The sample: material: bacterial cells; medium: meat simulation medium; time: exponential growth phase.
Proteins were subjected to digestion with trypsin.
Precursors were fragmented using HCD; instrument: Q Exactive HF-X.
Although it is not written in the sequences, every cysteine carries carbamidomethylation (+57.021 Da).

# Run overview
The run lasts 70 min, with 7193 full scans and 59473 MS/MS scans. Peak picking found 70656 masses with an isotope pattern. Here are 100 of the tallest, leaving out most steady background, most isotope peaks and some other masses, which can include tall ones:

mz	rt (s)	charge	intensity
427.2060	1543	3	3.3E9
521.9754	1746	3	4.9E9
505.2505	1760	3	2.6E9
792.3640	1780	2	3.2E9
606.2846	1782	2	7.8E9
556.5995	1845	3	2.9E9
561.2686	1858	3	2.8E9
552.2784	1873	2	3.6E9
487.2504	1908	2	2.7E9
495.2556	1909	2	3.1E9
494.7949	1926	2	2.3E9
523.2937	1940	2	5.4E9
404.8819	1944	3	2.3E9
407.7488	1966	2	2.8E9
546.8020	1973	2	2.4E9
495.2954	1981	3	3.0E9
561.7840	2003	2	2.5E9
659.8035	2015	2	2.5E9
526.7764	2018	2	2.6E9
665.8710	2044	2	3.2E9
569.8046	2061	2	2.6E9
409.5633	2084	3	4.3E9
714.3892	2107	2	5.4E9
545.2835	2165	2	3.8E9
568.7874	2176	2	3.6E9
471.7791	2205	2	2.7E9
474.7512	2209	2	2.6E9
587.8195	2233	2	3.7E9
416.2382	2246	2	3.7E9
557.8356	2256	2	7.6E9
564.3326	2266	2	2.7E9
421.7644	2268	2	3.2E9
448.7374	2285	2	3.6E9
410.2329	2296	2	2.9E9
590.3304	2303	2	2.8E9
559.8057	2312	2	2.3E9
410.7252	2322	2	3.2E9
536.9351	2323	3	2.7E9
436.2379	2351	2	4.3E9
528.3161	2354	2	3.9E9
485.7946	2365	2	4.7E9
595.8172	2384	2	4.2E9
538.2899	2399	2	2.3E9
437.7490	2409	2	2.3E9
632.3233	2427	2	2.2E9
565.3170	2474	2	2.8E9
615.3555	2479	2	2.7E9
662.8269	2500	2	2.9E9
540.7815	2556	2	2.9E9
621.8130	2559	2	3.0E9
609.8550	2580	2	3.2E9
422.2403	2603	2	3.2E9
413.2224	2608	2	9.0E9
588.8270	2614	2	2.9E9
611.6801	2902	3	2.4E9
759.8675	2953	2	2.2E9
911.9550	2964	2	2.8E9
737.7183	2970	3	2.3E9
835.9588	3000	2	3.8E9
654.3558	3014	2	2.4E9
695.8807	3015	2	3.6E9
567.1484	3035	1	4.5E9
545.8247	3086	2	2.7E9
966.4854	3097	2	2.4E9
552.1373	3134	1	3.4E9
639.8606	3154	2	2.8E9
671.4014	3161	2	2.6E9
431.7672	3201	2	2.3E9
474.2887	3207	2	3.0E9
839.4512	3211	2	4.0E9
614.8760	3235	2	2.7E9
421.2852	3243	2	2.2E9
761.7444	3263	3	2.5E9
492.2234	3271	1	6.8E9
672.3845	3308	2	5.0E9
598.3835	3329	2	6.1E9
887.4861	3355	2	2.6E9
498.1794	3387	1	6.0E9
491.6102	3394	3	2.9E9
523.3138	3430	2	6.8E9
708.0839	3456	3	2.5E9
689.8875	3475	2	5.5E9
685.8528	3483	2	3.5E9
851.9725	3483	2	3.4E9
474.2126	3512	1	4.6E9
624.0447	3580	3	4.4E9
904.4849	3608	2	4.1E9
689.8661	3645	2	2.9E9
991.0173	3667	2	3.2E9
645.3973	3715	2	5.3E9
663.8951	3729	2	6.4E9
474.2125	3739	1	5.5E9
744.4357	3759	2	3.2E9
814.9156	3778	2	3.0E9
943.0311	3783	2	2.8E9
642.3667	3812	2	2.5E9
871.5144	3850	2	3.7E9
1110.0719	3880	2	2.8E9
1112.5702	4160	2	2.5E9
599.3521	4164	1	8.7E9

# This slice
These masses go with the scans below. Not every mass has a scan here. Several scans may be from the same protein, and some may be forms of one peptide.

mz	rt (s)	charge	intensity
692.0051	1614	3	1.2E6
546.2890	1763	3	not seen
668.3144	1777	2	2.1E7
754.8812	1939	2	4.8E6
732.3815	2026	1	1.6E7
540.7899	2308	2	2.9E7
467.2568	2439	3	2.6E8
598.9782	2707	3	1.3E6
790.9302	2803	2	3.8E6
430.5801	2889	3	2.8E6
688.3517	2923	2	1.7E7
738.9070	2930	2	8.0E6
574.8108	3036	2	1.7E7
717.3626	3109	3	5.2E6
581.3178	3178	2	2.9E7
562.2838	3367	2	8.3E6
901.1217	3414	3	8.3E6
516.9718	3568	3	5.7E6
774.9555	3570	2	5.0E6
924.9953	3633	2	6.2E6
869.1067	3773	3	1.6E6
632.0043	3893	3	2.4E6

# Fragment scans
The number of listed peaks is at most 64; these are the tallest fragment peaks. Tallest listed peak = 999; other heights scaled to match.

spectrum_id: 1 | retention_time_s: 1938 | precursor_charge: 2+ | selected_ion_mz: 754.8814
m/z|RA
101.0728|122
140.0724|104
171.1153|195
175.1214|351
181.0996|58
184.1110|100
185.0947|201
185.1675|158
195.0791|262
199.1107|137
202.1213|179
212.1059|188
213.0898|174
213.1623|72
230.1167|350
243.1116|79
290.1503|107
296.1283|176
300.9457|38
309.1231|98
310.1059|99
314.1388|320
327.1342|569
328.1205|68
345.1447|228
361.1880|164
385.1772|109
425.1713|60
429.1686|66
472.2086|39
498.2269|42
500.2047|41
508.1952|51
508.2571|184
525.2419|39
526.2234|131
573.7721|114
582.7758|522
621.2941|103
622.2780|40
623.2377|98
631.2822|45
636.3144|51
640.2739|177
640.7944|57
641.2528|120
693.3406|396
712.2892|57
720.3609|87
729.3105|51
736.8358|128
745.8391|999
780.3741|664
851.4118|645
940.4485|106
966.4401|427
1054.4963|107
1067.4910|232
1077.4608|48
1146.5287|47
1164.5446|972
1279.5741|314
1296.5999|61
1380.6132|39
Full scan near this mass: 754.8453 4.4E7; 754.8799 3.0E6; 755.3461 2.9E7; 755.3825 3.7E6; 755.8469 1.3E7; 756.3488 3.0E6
Putative peptide: VINQNGYVSEETR
Est. probability: 99%
Matched peaks: y10-H2O at 1164.5446, y10-H2O++ at 582.7758, y1 at 175.1214, y11-NH3 at 1279.5741, a2 at 185.1675, immonium Q at 101.0728, y9 at 1054.4963, y8 at 940.4485, y5 at 621.2941, y6 at 720.3609, b2 at 213.1623, y11 at 1296.5999
Likely also present: QTDPTDASGQFADR (2+, m/z 754.84): b2 at 230.1167, y2 at 290.1503, b3 at 345.1447, y3 at 361.1880, y4 at 508.2571, y5 at 636.3144, y6 at 693.3406, b7 at 729.3105, y7 at 780.3741, y8 at 851.4118, y9 at 966.4401, y10 at 1067.4910, y13 at 1380.6132

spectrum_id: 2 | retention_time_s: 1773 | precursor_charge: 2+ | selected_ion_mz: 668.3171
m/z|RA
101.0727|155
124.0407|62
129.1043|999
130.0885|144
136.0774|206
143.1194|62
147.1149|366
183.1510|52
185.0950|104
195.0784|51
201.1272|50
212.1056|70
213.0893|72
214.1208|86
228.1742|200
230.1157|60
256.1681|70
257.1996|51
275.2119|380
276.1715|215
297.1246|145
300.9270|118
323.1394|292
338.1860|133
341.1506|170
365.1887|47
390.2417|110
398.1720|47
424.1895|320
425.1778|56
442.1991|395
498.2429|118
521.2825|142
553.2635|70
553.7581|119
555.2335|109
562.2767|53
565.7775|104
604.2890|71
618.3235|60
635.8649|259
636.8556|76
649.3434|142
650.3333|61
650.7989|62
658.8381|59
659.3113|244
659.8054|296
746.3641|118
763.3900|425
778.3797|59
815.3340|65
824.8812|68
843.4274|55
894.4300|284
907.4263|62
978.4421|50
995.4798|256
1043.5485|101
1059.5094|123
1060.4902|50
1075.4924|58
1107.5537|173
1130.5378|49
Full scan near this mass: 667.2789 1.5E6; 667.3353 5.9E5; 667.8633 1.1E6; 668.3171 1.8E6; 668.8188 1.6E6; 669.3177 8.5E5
Putative peptide: (pyro)-QTQTMNQMDKK
Est. probability: 99%
Matched peaks: y1-H2O at 129.1043, y6 at 763.3900, b4 at 442.1991, y2 at 275.2119, y1 at 147.1149, b4-H2O at 424.1895, p-NH3++ at 659.8054, b3-H2O at 323.1394, y7 at 894.4300, y8 at 995.4798, p-H2O++ at 659.3113, b3 at 341.1506, immonium Q at 101.0727, y1-NH3 at 130.0885, y4 at 521.2825, y5 at 649.3434, y9-NH3++ at 553.7581, y6-NH3 at 746.3641, y8++ at 498.2429, y3 at 390.2417, b5-H2O at 555.2335, a2 at 185.0950, b2 at 213.0893, y10-NH3++ at 604.2890, y9-H2O++ at 553.2635, internal TQ-H2O at 212.1056, internal TQ at 230.1157, b4-NH3 at 425.1778, y9++ at 562.2767, b2-H2O at 195.0784, y2-H2O at 257.1996

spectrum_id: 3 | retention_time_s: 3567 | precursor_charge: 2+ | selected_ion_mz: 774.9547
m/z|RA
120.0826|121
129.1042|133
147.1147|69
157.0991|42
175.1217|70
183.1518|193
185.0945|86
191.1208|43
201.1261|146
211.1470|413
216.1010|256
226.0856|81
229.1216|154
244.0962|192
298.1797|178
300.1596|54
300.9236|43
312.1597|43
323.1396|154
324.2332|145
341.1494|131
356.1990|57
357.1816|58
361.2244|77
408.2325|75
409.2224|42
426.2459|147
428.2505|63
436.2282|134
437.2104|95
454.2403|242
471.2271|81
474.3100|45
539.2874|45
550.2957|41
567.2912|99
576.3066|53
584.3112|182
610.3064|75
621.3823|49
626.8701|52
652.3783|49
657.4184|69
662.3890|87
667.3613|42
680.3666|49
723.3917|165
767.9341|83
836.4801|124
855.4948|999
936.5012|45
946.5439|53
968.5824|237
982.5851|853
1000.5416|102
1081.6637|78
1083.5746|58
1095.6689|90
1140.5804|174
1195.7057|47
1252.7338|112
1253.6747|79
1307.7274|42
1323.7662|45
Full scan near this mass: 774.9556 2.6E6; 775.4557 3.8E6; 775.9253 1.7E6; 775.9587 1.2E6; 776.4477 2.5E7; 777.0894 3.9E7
Putative peptide: ENPLIPLDFHLIK
Est. probability: 99%
Matched peaks: y8 at 982.5851, a2 at 216.1010, b4 at 454.2403, b2 at 244.0962, internal PLDFHL at 723.3917, b3-H2O at 323.1396, internal PLI at 324.2332, b4-H2O at 436.2282, y1-H2O at 129.1042, b3 at 341.1494, immonium F at 120.0826, b4-NH3 at 437.2104, y9 at 1095.6689, b2-H2O at 226.0856, internal PLDFH at 610.3064, y1 at 147.1147, y5 at 657.4184, b5-NH3 at 550.2957
Likely also present: SPLLGFNFVTDNVK (2+, m/z 775.93): b2 at 185.0945, b3 at 298.1797, y5 at 576.3066, y10 at 1140.5804, y11 at 1253.6747

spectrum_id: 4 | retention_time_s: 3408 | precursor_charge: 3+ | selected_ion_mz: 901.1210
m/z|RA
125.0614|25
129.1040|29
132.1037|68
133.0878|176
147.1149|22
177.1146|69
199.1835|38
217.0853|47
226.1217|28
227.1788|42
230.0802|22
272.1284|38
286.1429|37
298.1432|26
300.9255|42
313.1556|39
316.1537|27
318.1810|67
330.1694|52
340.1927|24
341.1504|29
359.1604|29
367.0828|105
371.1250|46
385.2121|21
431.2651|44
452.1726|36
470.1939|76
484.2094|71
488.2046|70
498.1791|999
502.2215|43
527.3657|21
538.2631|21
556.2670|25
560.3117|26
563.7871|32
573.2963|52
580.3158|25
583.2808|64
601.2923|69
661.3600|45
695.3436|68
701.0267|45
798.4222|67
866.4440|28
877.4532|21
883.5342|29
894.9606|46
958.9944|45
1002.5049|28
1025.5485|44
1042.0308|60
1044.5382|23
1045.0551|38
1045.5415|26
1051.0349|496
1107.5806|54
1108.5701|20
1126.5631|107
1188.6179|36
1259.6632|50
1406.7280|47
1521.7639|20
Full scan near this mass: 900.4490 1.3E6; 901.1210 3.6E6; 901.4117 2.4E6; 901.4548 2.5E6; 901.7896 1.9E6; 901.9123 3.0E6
Putative peptide: GDVSELPSGAGPLDFAYNIHTEIGNK
Est. probability: 99%
Matched peaks: y20++ at 1051.0349, b5-H2O at 470.1939, b5 at 488.2046, b6 at 601.2923, y3 at 318.1810, y7 at 798.4222, b6-H2O at 583.2808, y20-H2O++ at 1042.0308, y21++ at 1107.5806, a6 at 573.2963, internal SEL at 330.1694, y11 at 1259.6632, y12 at 1406.7280, y16++ at 894.9606, y6 at 661.3600, y18++ at 958.9944, y9 at 1025.5485, y4 at 431.2651, internal PSGA at 313.1556, b3 at 272.1284, y10 at 1188.6179, b4-H2O at 341.1504, b4 at 359.1604, y1-H2O at 129.1040, internal AGP at 226.1217, y15++ at 866.4440, y19++ at 1002.5049, internal VSE at 316.1537, internal VSE-H2O at 298.1432, y5 at 560.3117, internal ELP at 340.1927, y1 at 147.1149, y13 at 1521.7639

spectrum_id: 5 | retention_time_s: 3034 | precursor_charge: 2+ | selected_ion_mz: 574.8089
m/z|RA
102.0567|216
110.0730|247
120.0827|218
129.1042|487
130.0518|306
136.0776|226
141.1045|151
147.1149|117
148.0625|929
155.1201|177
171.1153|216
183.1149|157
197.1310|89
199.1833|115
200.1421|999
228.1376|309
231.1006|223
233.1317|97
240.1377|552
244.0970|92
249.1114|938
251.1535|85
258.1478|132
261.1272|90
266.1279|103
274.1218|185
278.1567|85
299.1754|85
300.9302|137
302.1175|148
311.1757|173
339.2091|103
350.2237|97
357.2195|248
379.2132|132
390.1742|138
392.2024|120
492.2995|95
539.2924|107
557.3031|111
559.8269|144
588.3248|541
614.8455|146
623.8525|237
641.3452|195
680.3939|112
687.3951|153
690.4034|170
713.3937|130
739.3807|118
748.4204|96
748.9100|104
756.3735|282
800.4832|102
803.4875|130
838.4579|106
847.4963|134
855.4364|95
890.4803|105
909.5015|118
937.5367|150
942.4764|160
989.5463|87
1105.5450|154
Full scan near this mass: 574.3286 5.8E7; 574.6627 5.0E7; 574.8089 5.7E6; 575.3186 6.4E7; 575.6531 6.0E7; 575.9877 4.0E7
Putative peptide: DWVNLVSTSK
Est. probability: 90%
Matched peaks: a2 at 274.1218, b2 at 302.1175, y8 at 847.4963, y1 at 147.1149, y7 at 748.4204

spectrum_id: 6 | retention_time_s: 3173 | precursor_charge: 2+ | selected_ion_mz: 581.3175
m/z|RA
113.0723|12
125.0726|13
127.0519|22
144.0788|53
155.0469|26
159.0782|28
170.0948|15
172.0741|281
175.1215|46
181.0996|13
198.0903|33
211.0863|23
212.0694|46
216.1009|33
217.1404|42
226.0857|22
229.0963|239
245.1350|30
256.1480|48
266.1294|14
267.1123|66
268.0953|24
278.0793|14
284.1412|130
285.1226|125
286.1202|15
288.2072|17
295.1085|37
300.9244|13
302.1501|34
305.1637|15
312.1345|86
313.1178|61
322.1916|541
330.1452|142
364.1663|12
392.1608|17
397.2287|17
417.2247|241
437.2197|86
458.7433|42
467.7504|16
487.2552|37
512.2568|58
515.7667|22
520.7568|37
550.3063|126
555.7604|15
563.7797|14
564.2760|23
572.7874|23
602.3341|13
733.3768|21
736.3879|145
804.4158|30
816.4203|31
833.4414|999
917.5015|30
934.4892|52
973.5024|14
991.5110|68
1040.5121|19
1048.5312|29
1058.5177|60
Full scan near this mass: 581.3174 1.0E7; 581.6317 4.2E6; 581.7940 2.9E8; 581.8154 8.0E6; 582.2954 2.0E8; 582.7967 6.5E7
Putative peptide: MLLAMAQDLR
Est. probability: 90%
Matched peaks: y1 at 175.1215, a2 at 217.1404, y8 at 917.5015, y7 at 804.4158, b2 at 245.1350, y6 at 733.3768, y2 at 288.2072, y5 at 602.3341
Likely also present: NGGTPWLDFR (2+, m/z 581.79): b2 at 172.0741, b3 at 229.0963, y2 at 322.1916, b4 at 330.1452, y3 at 437.2197, y4 at 550.3063, y5 at 736.3879, y6 at 833.4414, y7 at 934.4892, y8 at 991.5110, y9 at 1048.5312

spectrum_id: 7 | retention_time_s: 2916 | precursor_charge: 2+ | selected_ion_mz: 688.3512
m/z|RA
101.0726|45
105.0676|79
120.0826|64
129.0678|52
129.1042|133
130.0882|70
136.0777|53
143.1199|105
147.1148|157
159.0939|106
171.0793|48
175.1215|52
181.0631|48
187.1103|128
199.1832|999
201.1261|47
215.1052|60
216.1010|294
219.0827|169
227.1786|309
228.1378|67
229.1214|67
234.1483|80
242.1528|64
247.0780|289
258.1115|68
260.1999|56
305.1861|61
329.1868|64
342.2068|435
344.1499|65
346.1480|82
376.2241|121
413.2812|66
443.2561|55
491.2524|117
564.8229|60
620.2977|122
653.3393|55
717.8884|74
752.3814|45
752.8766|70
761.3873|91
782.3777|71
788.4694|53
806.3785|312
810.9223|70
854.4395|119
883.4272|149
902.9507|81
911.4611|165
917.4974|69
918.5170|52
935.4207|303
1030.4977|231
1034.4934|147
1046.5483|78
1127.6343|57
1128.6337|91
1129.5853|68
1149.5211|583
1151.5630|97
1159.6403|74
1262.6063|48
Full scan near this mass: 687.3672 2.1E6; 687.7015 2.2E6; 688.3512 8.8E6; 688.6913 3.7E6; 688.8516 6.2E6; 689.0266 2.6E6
Putative peptide: LIDVEWEDAASK
Est. probability: 99%
Matched peaks: a2 at 199.1832, y10 at 1149.5211, b3 at 342.2068, y7 at 806.3785, b2 at 227.1786, y8 at 935.4207, y1 at 147.1148, y9 at 1034.4934, y1-H2O at 129.1042, internal DV-CO at 187.1103, y6 at 620.2977, y4 at 376.2241, y5 at 491.2524, immonium W at 159.0939, y2 at 234.1483, y1-NH3 at 130.0882, internal DAA at 258.1115, internal ID at 229.1214, internal DVE at 344.1499, y3 at 305.1861, internal DV at 215.1052, y11 at 1262.6063, internal ID-CO at 201.1261

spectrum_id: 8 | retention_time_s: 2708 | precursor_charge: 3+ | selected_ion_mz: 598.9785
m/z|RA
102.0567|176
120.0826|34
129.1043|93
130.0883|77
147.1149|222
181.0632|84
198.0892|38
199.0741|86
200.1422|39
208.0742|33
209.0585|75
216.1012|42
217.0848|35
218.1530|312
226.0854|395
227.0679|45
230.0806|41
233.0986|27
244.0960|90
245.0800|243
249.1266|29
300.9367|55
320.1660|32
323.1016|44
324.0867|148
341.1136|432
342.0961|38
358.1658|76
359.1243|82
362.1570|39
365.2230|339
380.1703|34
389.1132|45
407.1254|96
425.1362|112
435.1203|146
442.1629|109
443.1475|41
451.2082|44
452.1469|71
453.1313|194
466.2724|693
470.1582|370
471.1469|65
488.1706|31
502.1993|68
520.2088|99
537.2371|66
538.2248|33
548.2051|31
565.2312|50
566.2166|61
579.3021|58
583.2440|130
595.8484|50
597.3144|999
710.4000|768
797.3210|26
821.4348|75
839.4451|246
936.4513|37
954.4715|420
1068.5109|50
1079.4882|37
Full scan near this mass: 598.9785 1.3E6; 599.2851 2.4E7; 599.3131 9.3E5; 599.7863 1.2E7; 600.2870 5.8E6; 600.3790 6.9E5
Putative peptide: CCSPVPGDKIVGYITK selected as M+1
Est. probability: 25%
Matched peaks: y1 at 147.1149, y1-NH3 at 130.0883, y11++ at 595.8484

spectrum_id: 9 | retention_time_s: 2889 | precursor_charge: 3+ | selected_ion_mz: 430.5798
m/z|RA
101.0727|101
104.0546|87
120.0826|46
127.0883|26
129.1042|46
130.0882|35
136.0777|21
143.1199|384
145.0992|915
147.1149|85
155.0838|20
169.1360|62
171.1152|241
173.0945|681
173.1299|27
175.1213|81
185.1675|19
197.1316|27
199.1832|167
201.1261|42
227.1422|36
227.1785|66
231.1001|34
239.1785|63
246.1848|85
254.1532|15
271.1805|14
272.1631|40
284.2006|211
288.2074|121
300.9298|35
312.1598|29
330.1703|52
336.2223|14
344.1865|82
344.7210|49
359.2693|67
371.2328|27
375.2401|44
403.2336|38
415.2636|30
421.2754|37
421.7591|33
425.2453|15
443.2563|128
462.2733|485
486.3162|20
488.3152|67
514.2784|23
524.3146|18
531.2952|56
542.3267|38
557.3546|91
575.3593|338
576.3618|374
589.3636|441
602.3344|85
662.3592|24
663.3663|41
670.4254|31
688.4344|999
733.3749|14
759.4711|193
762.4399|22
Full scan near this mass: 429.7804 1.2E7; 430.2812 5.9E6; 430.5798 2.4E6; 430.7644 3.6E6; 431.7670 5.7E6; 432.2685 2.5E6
Against scan 6, this peptide measures about 128.10 Da heavier. Recurring here: scan 6's y1, y2, y5 and y6.
Putative peptide: KMLLAMAQDLR
Est. probability: 90%
Matched peaks: y2 at 288.2074, immonium Q at 101.0727, b5 at 557.3546, immonium M at 104.0546, y5 at 602.3344, y1 at 175.1213, y4 at 531.2952, y3 at 403.2336, b4 at 486.3162, y2-NH3 at 271.1805, y6 at 733.3749

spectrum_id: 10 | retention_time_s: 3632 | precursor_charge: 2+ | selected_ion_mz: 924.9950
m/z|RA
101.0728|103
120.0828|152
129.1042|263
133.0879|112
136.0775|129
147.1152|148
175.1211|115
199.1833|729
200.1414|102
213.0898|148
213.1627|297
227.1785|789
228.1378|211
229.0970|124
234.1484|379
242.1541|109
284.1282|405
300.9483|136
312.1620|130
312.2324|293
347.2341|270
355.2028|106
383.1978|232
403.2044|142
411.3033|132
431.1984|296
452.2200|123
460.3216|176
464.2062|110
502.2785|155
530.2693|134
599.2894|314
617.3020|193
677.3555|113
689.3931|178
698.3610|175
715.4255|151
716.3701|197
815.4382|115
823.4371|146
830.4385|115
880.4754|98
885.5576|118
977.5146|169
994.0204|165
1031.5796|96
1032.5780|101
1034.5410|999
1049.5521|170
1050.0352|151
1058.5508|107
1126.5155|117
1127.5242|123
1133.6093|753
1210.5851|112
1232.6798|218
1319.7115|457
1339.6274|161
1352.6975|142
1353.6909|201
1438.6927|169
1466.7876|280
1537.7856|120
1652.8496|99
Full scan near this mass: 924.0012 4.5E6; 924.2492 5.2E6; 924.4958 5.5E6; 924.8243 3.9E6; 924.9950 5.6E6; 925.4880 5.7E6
Putative peptide: VPDAFSVVGFDNIEIAR
Est. probability: 99%
Matched peaks: y9 at 1034.5410, y10 at 1133.6093, y12 at 1319.7115, internal PDA at 284.1282, b6-H2O at 599.2894, internal PDAF at 431.1984, y13 at 1466.7876, b4 at 383.1978, y11 at 1232.6798, b7 at 716.3701, b6 at 617.3020, b7-H2O at 698.3610, y8 at 977.5146, immonium F at 120.0828, y6 at 715.4255, b5 at 530.2693, b3 at 312.1620, b8 at 815.4382, y1 at 175.1211, a4 at 355.2028, y15 at 1652.8496

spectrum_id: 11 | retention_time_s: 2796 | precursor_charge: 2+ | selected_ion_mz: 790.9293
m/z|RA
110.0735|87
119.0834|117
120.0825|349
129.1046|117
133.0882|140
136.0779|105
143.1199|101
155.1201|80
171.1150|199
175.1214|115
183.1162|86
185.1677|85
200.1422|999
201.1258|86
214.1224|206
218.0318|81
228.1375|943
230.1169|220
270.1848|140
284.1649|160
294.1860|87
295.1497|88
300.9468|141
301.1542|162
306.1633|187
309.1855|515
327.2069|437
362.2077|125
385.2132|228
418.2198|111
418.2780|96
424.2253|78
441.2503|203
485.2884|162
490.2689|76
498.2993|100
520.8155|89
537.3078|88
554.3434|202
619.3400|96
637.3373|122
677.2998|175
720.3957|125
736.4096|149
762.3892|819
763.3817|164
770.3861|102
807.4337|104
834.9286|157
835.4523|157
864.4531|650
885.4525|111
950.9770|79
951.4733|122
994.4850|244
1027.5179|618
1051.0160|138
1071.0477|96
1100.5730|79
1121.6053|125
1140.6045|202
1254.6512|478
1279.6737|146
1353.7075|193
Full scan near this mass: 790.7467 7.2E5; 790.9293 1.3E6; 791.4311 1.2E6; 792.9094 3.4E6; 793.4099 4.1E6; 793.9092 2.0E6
Putative peptide: NIVNLYGSTSGLNTK
Est. probability: 99%
Matched peaks: a2 at 200.1422, b2 at 228.1375, y9 at 864.4531, y10 at 1027.5179, y12 at 1254.6512, b3 at 327.2069, internal VN at 214.1224, b4 at 441.2503, b5 at 554.3434, y11 at 1140.6045, internal GL at 171.1150, y13 at 1353.7075, y3 at 362.2077, y7 at 720.3957, y1-H2O at 129.1046, immonium Y at 136.0779, y8 at 807.4337, internal GL-CO at 143.1199, b5-NH3 at 537.3078, b4-NH3 at 424.2253, internal VNLY at 490.2689

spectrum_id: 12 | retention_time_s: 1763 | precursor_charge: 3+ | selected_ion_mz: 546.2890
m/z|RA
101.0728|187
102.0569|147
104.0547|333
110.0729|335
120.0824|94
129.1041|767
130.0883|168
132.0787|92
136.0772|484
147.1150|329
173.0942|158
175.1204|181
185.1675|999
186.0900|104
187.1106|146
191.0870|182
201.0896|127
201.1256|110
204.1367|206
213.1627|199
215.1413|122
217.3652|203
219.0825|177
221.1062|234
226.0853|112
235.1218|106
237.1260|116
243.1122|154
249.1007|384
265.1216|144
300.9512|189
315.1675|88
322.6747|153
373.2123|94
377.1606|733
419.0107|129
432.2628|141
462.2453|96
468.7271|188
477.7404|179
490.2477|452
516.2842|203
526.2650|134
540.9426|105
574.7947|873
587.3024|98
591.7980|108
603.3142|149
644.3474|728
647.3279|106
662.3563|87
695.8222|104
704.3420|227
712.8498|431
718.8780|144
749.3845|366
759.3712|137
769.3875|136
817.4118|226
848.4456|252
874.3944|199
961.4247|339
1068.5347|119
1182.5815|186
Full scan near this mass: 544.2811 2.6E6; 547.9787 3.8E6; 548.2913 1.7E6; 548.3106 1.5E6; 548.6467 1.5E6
Relative to scan 1, the neutral mass is about 128.10 Da heavier. The peaks in common include scan 1's b2. Shifted by that mass: scan 1's y5 to 749.3845 (y6 here), y6 to 848.4456 (y7 here), y8 to 1068.5347 (y9 here), y9 to 1182.5815 (y10 here).
Putative peptide: VINQNGYVSEETRK
Est. probability: 99%
Matched peaks: a2 at 185.1675, y1-H2O at 129.1041, y5-H2O at 644.3474, immonium Y at 136.0772, y12++ at 712.8498, y6 at 749.3845, y1 at 147.1150, y7 at 848.4456, y12-NH3++ at 704.3420, y4-NH3 at 516.2842, b2 at 213.1627, immonium Q at 101.0728, y10 at 1182.5815, y1-NH3 at 130.0883, y5-H2O++ at 322.6747, immonium E at 102.0569, y13++ at 769.3875, y9-NH3++ at 526.2650, y9 at 1068.5347, y10++ at 591.7980, y5 at 662.3563
Likely also present: MSDDPDSAVR (2+, m/z 546.74): y1 at 175.1204, b2 at 219.0825, y4 at 432.2628, y7 at 759.3712, y8 at 874.3944, y9 at 961.4247

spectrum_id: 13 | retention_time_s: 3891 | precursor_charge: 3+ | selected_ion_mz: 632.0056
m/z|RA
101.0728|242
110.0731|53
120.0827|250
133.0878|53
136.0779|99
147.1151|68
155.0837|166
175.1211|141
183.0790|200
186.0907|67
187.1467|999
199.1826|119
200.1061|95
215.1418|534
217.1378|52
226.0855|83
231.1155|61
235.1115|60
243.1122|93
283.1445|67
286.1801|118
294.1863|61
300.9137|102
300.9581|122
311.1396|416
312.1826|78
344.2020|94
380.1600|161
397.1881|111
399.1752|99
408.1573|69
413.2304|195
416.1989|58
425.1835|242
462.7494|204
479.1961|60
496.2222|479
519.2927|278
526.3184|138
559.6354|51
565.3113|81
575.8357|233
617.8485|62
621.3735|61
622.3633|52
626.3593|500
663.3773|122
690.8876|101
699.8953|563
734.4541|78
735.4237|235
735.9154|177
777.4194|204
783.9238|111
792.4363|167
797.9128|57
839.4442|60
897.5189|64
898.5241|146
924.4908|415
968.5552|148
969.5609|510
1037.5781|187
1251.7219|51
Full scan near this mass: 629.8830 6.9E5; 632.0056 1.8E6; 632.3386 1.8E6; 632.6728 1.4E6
Putative peptide: (pyro)-QAQNAFTLIFNHLTHR
Est. probability: 99%
Matched peaks: internal TL-CO at 187.1467, y11++ at 699.8953, internal TL at 215.1418, y10++ at 626.3593, b5 at 496.2222, b3 at 311.1396, y7 at 924.4908, y8++ at 519.2927, immonium F at 120.0827, immonium Q at 101.0728, b4 at 425.1835, y9++ at 575.8357, y6 at 777.4194, y7++ at 462.7494, b2 at 183.0790, y3 at 413.2304, y8 at 1037.5781, y13++ at 792.4363, a2 at 155.0837, y1 at 175.1211, y4 at 526.3184, y5 at 663.3773, a4 at 397.1881, y13-NH3++ at 783.9238, y11-H2O++ at 690.8876, internal AQ at 200.1061, internal QN at 243.1122, y2 at 312.1826, b4-NH3 at 408.1573, internal NA at 186.0907, a3 at 283.1445, y10-NH3++ at 617.8485, b5-NH3 at 479.1961, immonium H at 110.0731, y10 at 1251.7219

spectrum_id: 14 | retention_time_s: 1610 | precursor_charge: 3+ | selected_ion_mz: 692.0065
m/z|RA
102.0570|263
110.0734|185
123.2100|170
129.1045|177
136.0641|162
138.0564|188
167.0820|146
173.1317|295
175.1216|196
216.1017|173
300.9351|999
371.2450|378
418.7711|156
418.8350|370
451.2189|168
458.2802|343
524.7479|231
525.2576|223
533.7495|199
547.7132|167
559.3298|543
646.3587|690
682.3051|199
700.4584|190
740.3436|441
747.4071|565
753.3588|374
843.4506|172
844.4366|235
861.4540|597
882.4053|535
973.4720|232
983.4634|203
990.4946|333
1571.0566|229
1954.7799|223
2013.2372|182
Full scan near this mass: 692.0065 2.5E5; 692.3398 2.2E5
Putative peptide: no peptide assigned

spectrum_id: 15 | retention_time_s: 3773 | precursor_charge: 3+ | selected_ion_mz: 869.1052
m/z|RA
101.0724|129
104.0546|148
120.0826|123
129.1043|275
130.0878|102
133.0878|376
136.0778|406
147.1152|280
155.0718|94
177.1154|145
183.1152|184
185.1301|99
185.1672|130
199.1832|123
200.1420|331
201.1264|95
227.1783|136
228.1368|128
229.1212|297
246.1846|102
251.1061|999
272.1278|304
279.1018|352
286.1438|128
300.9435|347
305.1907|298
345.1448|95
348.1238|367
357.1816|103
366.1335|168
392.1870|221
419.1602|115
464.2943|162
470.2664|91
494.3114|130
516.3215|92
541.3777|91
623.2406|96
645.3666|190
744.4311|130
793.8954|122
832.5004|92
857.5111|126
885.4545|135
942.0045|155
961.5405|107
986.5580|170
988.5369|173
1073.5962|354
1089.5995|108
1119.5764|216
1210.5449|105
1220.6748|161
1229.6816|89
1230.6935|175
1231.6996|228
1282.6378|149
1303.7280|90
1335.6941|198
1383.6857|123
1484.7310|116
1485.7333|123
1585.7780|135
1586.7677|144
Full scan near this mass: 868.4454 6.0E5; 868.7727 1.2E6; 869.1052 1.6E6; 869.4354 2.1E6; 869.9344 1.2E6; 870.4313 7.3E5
Putative peptide: DYSAGEVIALTTTYMNSSHVAFVK selected as M+1
Est. probability: 99%
Matched peaks: a2 at 251.1061, immonium Y at 136.0778, b3-H2O at 348.1238, b2 at 279.1018, internal EV at 229.1212, y1 at 147.1152, y1-H2O at 129.1043, y10 at 1119.5764, y9 at 988.5369, b3 at 366.1335, y4 at 464.2943, y17++ at 942.0045, y11 at 1282.6378, immonium M at 104.0546, y14 M+1 at 1586.7677, y16++ at 885.4545, y14 at 1585.7780, internal GEV at 286.1438, b14 at 1485.7333, immonium F at 120.0826, y12 at 1383.6857, y13 at 1484.7310, b4-H2O at 419.1602, internal AGEV at 357.1816, y2 at 246.1846, y1-NH3 at 130.0878, internal IA at 185.1301, b6 at 623.2406, internal EV-CO at 201.1264, internal SAGE at 345.1448

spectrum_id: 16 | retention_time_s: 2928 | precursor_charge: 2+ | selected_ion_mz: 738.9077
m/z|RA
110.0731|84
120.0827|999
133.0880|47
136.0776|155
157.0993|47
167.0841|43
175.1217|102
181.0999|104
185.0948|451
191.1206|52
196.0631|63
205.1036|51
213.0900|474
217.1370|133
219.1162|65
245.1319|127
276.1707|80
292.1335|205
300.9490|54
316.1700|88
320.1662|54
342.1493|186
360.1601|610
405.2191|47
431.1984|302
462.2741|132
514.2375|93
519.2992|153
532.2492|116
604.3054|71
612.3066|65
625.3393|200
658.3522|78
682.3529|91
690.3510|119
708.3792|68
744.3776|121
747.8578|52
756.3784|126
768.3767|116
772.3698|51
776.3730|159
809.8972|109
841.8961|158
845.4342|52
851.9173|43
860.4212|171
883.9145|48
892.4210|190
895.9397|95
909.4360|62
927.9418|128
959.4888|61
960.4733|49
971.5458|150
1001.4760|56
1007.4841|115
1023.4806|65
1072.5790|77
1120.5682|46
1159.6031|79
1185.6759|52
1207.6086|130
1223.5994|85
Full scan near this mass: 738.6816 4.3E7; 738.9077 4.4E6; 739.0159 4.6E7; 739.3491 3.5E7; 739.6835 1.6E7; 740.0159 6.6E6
Putative peptide: YQLTPNLQPQFK
Est. probability: 90%
Matched peaks: immonium F at 120.0827, b2 at 292.1335, immonium Y at 136.0776, y4 at 519.2992, y8 at 971.5458, y10 at 1185.6759, b3 at 405.2191

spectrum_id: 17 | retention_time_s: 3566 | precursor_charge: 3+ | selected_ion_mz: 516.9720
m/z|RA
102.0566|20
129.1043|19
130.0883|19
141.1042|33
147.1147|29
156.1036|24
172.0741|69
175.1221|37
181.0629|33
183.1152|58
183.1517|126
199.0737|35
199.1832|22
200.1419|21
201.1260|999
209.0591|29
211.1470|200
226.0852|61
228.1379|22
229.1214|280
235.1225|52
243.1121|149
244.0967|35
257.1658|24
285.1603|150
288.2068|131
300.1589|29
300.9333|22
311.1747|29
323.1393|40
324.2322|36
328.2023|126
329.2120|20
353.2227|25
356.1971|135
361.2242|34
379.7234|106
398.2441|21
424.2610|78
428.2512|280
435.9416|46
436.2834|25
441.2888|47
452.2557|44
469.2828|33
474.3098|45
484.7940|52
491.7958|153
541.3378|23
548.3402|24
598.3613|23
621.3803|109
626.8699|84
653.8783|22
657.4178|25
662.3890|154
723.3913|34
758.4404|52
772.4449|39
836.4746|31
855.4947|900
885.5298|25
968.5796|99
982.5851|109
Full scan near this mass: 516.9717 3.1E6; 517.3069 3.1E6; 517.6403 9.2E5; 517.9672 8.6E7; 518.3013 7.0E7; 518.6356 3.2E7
The same neutral mass as scan 3, at another charge and at about the same time. Shared peaks include that scan's b2, y1, y5 and y8.
Putative peptide: ENPLIPLDFHLIK
Est. probability: 90%
Matched peaks: y8++ at 491.7958, y8 at 982.5851, b2-H2O at 226.0852, y11+++ at 435.9416, b3-H2O at 323.1393, y6 at 772.4449, b2 at 244.0967, y1 at 147.1147, y5 at 657.4178, y7 at 885.5298, y9++ at 548.3402, y5++ at 329.2120, a1 at 102.0566, y1-H2O at 129.1043, y1-NH3 at 130.0883
Likely also present: DLAGNLLPHFISVR (3+, m/z 517.97): y1 at 175.1221, b2 at 229.1214, b3 at 300.1589, y3 at 361.2242, y4 at 474.3098, y5 at 621.3803, y6 at 758.4404, y7 at 855.4947, y8 at 968.5796

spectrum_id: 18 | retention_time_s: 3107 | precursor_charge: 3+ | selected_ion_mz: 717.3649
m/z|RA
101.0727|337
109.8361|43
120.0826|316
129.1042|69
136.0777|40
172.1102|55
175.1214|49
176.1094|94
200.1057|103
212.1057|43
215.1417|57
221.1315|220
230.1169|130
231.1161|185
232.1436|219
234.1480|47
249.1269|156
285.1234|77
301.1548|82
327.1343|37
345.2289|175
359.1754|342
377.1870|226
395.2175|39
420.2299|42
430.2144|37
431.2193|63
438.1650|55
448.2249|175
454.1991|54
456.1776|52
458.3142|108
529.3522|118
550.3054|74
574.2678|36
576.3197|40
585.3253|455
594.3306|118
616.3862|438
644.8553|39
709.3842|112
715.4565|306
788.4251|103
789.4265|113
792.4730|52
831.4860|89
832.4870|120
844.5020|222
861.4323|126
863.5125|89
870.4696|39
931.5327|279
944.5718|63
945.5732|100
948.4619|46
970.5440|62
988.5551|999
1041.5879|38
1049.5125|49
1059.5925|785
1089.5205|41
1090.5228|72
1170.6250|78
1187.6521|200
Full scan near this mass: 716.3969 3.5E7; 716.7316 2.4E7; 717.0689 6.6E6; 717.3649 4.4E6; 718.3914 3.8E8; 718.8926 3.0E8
Putative peptide: LKNGDIVDVM(ox)TSPNSFGPSR
Est. probability: 50%
Matched peaks: immonium F at 120.0826, y8 at 861.4323, y4-NH3++ at 200.1057, y8++ at 431.2193, y10 at 1049.5125, y1 at 175.1214, y9 at 948.4619

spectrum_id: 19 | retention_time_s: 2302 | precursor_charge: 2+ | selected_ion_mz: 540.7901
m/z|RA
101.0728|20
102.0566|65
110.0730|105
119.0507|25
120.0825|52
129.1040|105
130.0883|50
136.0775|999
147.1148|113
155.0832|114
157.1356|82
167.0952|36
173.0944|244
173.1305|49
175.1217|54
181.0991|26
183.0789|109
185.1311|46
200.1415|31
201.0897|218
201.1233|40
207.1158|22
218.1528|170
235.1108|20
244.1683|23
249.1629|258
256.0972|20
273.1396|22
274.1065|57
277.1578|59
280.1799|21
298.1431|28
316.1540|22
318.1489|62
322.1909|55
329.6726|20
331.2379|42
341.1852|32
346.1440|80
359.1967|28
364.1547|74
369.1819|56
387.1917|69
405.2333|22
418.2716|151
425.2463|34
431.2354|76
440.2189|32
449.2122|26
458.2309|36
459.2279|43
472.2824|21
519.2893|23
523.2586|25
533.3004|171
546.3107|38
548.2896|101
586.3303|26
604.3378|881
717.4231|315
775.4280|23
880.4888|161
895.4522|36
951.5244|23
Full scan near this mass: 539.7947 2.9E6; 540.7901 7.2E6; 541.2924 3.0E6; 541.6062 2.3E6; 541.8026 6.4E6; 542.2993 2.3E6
Putative peptide: EAYIADSIAK
Est. probability: 99%
Matched peaks: immonium Y at 136.0775, y6 at 604.3378, y7 at 717.4231, internal YI-CO at 249.1629, a2 at 173.0944, b2 at 201.0897, y5 at 533.3004, y2 at 218.1528, y8 at 880.4888, y4 at 418.2716, y1 at 147.1148, b2-H2O at 183.0789, y1-H2O at 129.1040, internal IA-CO at 157.1356, b3-H2O at 346.1440, b3 at 364.1547, internal IADS at 387.1917, a1 at 102.0566, internal YI at 277.1578, internal ADS at 274.1065, y1-NH3 at 130.0883, internal IA at 185.1311, b4-H2O at 459.2279, y3 at 331.2379, y2-NH3 at 201.1233, y2-H2O at 200.1415, internal DSI-H2O at 298.1431, y6-H2O at 586.3303, y9 at 951.5244, internal AY-CO at 207.1158, internal DSI at 316.1540, internal ADS-H2O at 256.0972, internal AY at 235.1108

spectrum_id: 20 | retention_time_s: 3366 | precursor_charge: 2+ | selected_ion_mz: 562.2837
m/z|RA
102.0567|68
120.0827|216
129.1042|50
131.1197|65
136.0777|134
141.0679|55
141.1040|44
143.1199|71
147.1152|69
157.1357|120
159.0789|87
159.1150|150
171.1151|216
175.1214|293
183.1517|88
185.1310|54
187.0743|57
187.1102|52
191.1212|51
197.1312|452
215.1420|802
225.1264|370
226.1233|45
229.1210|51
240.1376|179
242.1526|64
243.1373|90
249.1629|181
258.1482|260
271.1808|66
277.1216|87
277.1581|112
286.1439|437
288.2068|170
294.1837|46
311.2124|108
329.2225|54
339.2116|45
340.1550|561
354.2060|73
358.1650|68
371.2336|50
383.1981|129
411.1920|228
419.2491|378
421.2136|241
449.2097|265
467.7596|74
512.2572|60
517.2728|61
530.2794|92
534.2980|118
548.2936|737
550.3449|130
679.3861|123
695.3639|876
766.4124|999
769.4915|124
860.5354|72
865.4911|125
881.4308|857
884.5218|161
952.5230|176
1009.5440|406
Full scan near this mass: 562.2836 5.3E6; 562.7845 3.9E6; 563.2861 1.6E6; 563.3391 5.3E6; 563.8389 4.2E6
Putative peptide: ELDAFEMLR
Est. probability: 99%
Matched peaks: y5 at 695.3639, y7 at 881.4308, a2 at 215.1420, y4 at 548.2936, b3-H2O at 340.1550, y3 at 419.2491, b2-H2O at 225.1264, y1 at 175.1214, b4-H2O at 411.1920, immonium F at 120.0827, y2 at 288.2068, y4-H2O at 530.2794, b2 at 243.1373, internal DA-CO at 159.0789, internal FE at 277.1216, a1 at 102.0567, b3 at 358.1650, y2-NH3 at 271.1808, internal DA at 187.0743, internal LD at 229.1210

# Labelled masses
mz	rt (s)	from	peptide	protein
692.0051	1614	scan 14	unassigned	-
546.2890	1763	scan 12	VINQNGYVSEETRK	LacI family transcriptional regulator (A0A7Z8CZR2)
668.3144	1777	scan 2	(pyro)-QTQTMNQMDKK	GTP diphosphokinase (A0A2R8A0M7)
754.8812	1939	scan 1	VINQNGYVSEETR	LacI family transcriptional regulator (A0A7Z8CZR2)
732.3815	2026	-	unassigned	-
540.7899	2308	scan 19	EAYIADSIAK	GTP diphosphokinase (A0A2R8A0M7)
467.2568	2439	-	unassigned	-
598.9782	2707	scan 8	CCSPVPGDKIVGYITK selected as M+1 (only a guess)	GTP diphosphokinase (A0A2R8A0M7), if the peptide is right
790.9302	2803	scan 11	NIVNLYGSTSGLNTK	LacI family transcriptional regulator (A0A7Z8CZR2)
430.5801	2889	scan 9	KMLLAMAQDLR	GTP diphosphokinase (A0A2R8A0M7)
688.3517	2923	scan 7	LIDVEWEDAASK	GTP diphosphokinase (A0A2R8A0M7)
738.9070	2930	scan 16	YQLTPNLQPQFK	LacI family transcriptional regulator (A0A7Z8CZR2)
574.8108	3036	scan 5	DWVNLVSTSK	GTP diphosphokinase (A0A2R8A0M7)
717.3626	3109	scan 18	LKNGDIVDVM(ox)TSPNSFGPSR (only a guess)	a variant or close relative of GTP diphosphokinase (A0A2R8A0M7), if the peptide is right
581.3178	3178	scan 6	MLLAMAQDLR	GTP diphosphokinase (A0A2R8A0M7)
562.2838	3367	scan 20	ELDAFEMLR	LacI family transcriptional regulator (A0A7Z8CZR2)
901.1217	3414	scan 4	GDVSELPSGAGPLDFAYNIHTEIGNK	GTP diphosphokinase (A0A2R8A0M7)
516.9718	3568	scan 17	ENPLIPLDFHLIK	LacI family transcriptional regulator (A0A7Z8CZR2)
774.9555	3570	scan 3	ENPLIPLDFHLIK	LacI family transcriptional regulator (A0A7Z8CZR2)
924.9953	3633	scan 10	VPDAFSVVGFDNIEIAR	a variant or close relative of LacI family transcriptional regulator (A0A7Z8CZR2)
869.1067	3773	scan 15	DYSAGEVIALTTTYMNSSHVAFVK selected as M+1	GTP diphosphokinase (A0A2R8A0M7)
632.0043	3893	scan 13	(pyro)-QAQNAFTLIFNHLTHR	LacI family transcriptional regulator (A0A7Z8CZR2)

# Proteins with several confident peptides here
- Scans 1, 3, 10, 11, 12, 13, 16, 17 and 20: 8 peptides of LacI family transcriptional regulator (CKN69_07140, A0A7Z8CZR2) or of its close relatives.
- Scans 2, 4, 5, 6, 7, 9, 15 and 19: 8 peptides of GTP diphosphokinase (CKN69_09615, A0A2R8A0M7). These scans cover residues 6-29, 126-136, 215-224, 402-427, 464-473, 564-574 and 644-655 of its 736 residues. Scans 8 and 18 may belong here too.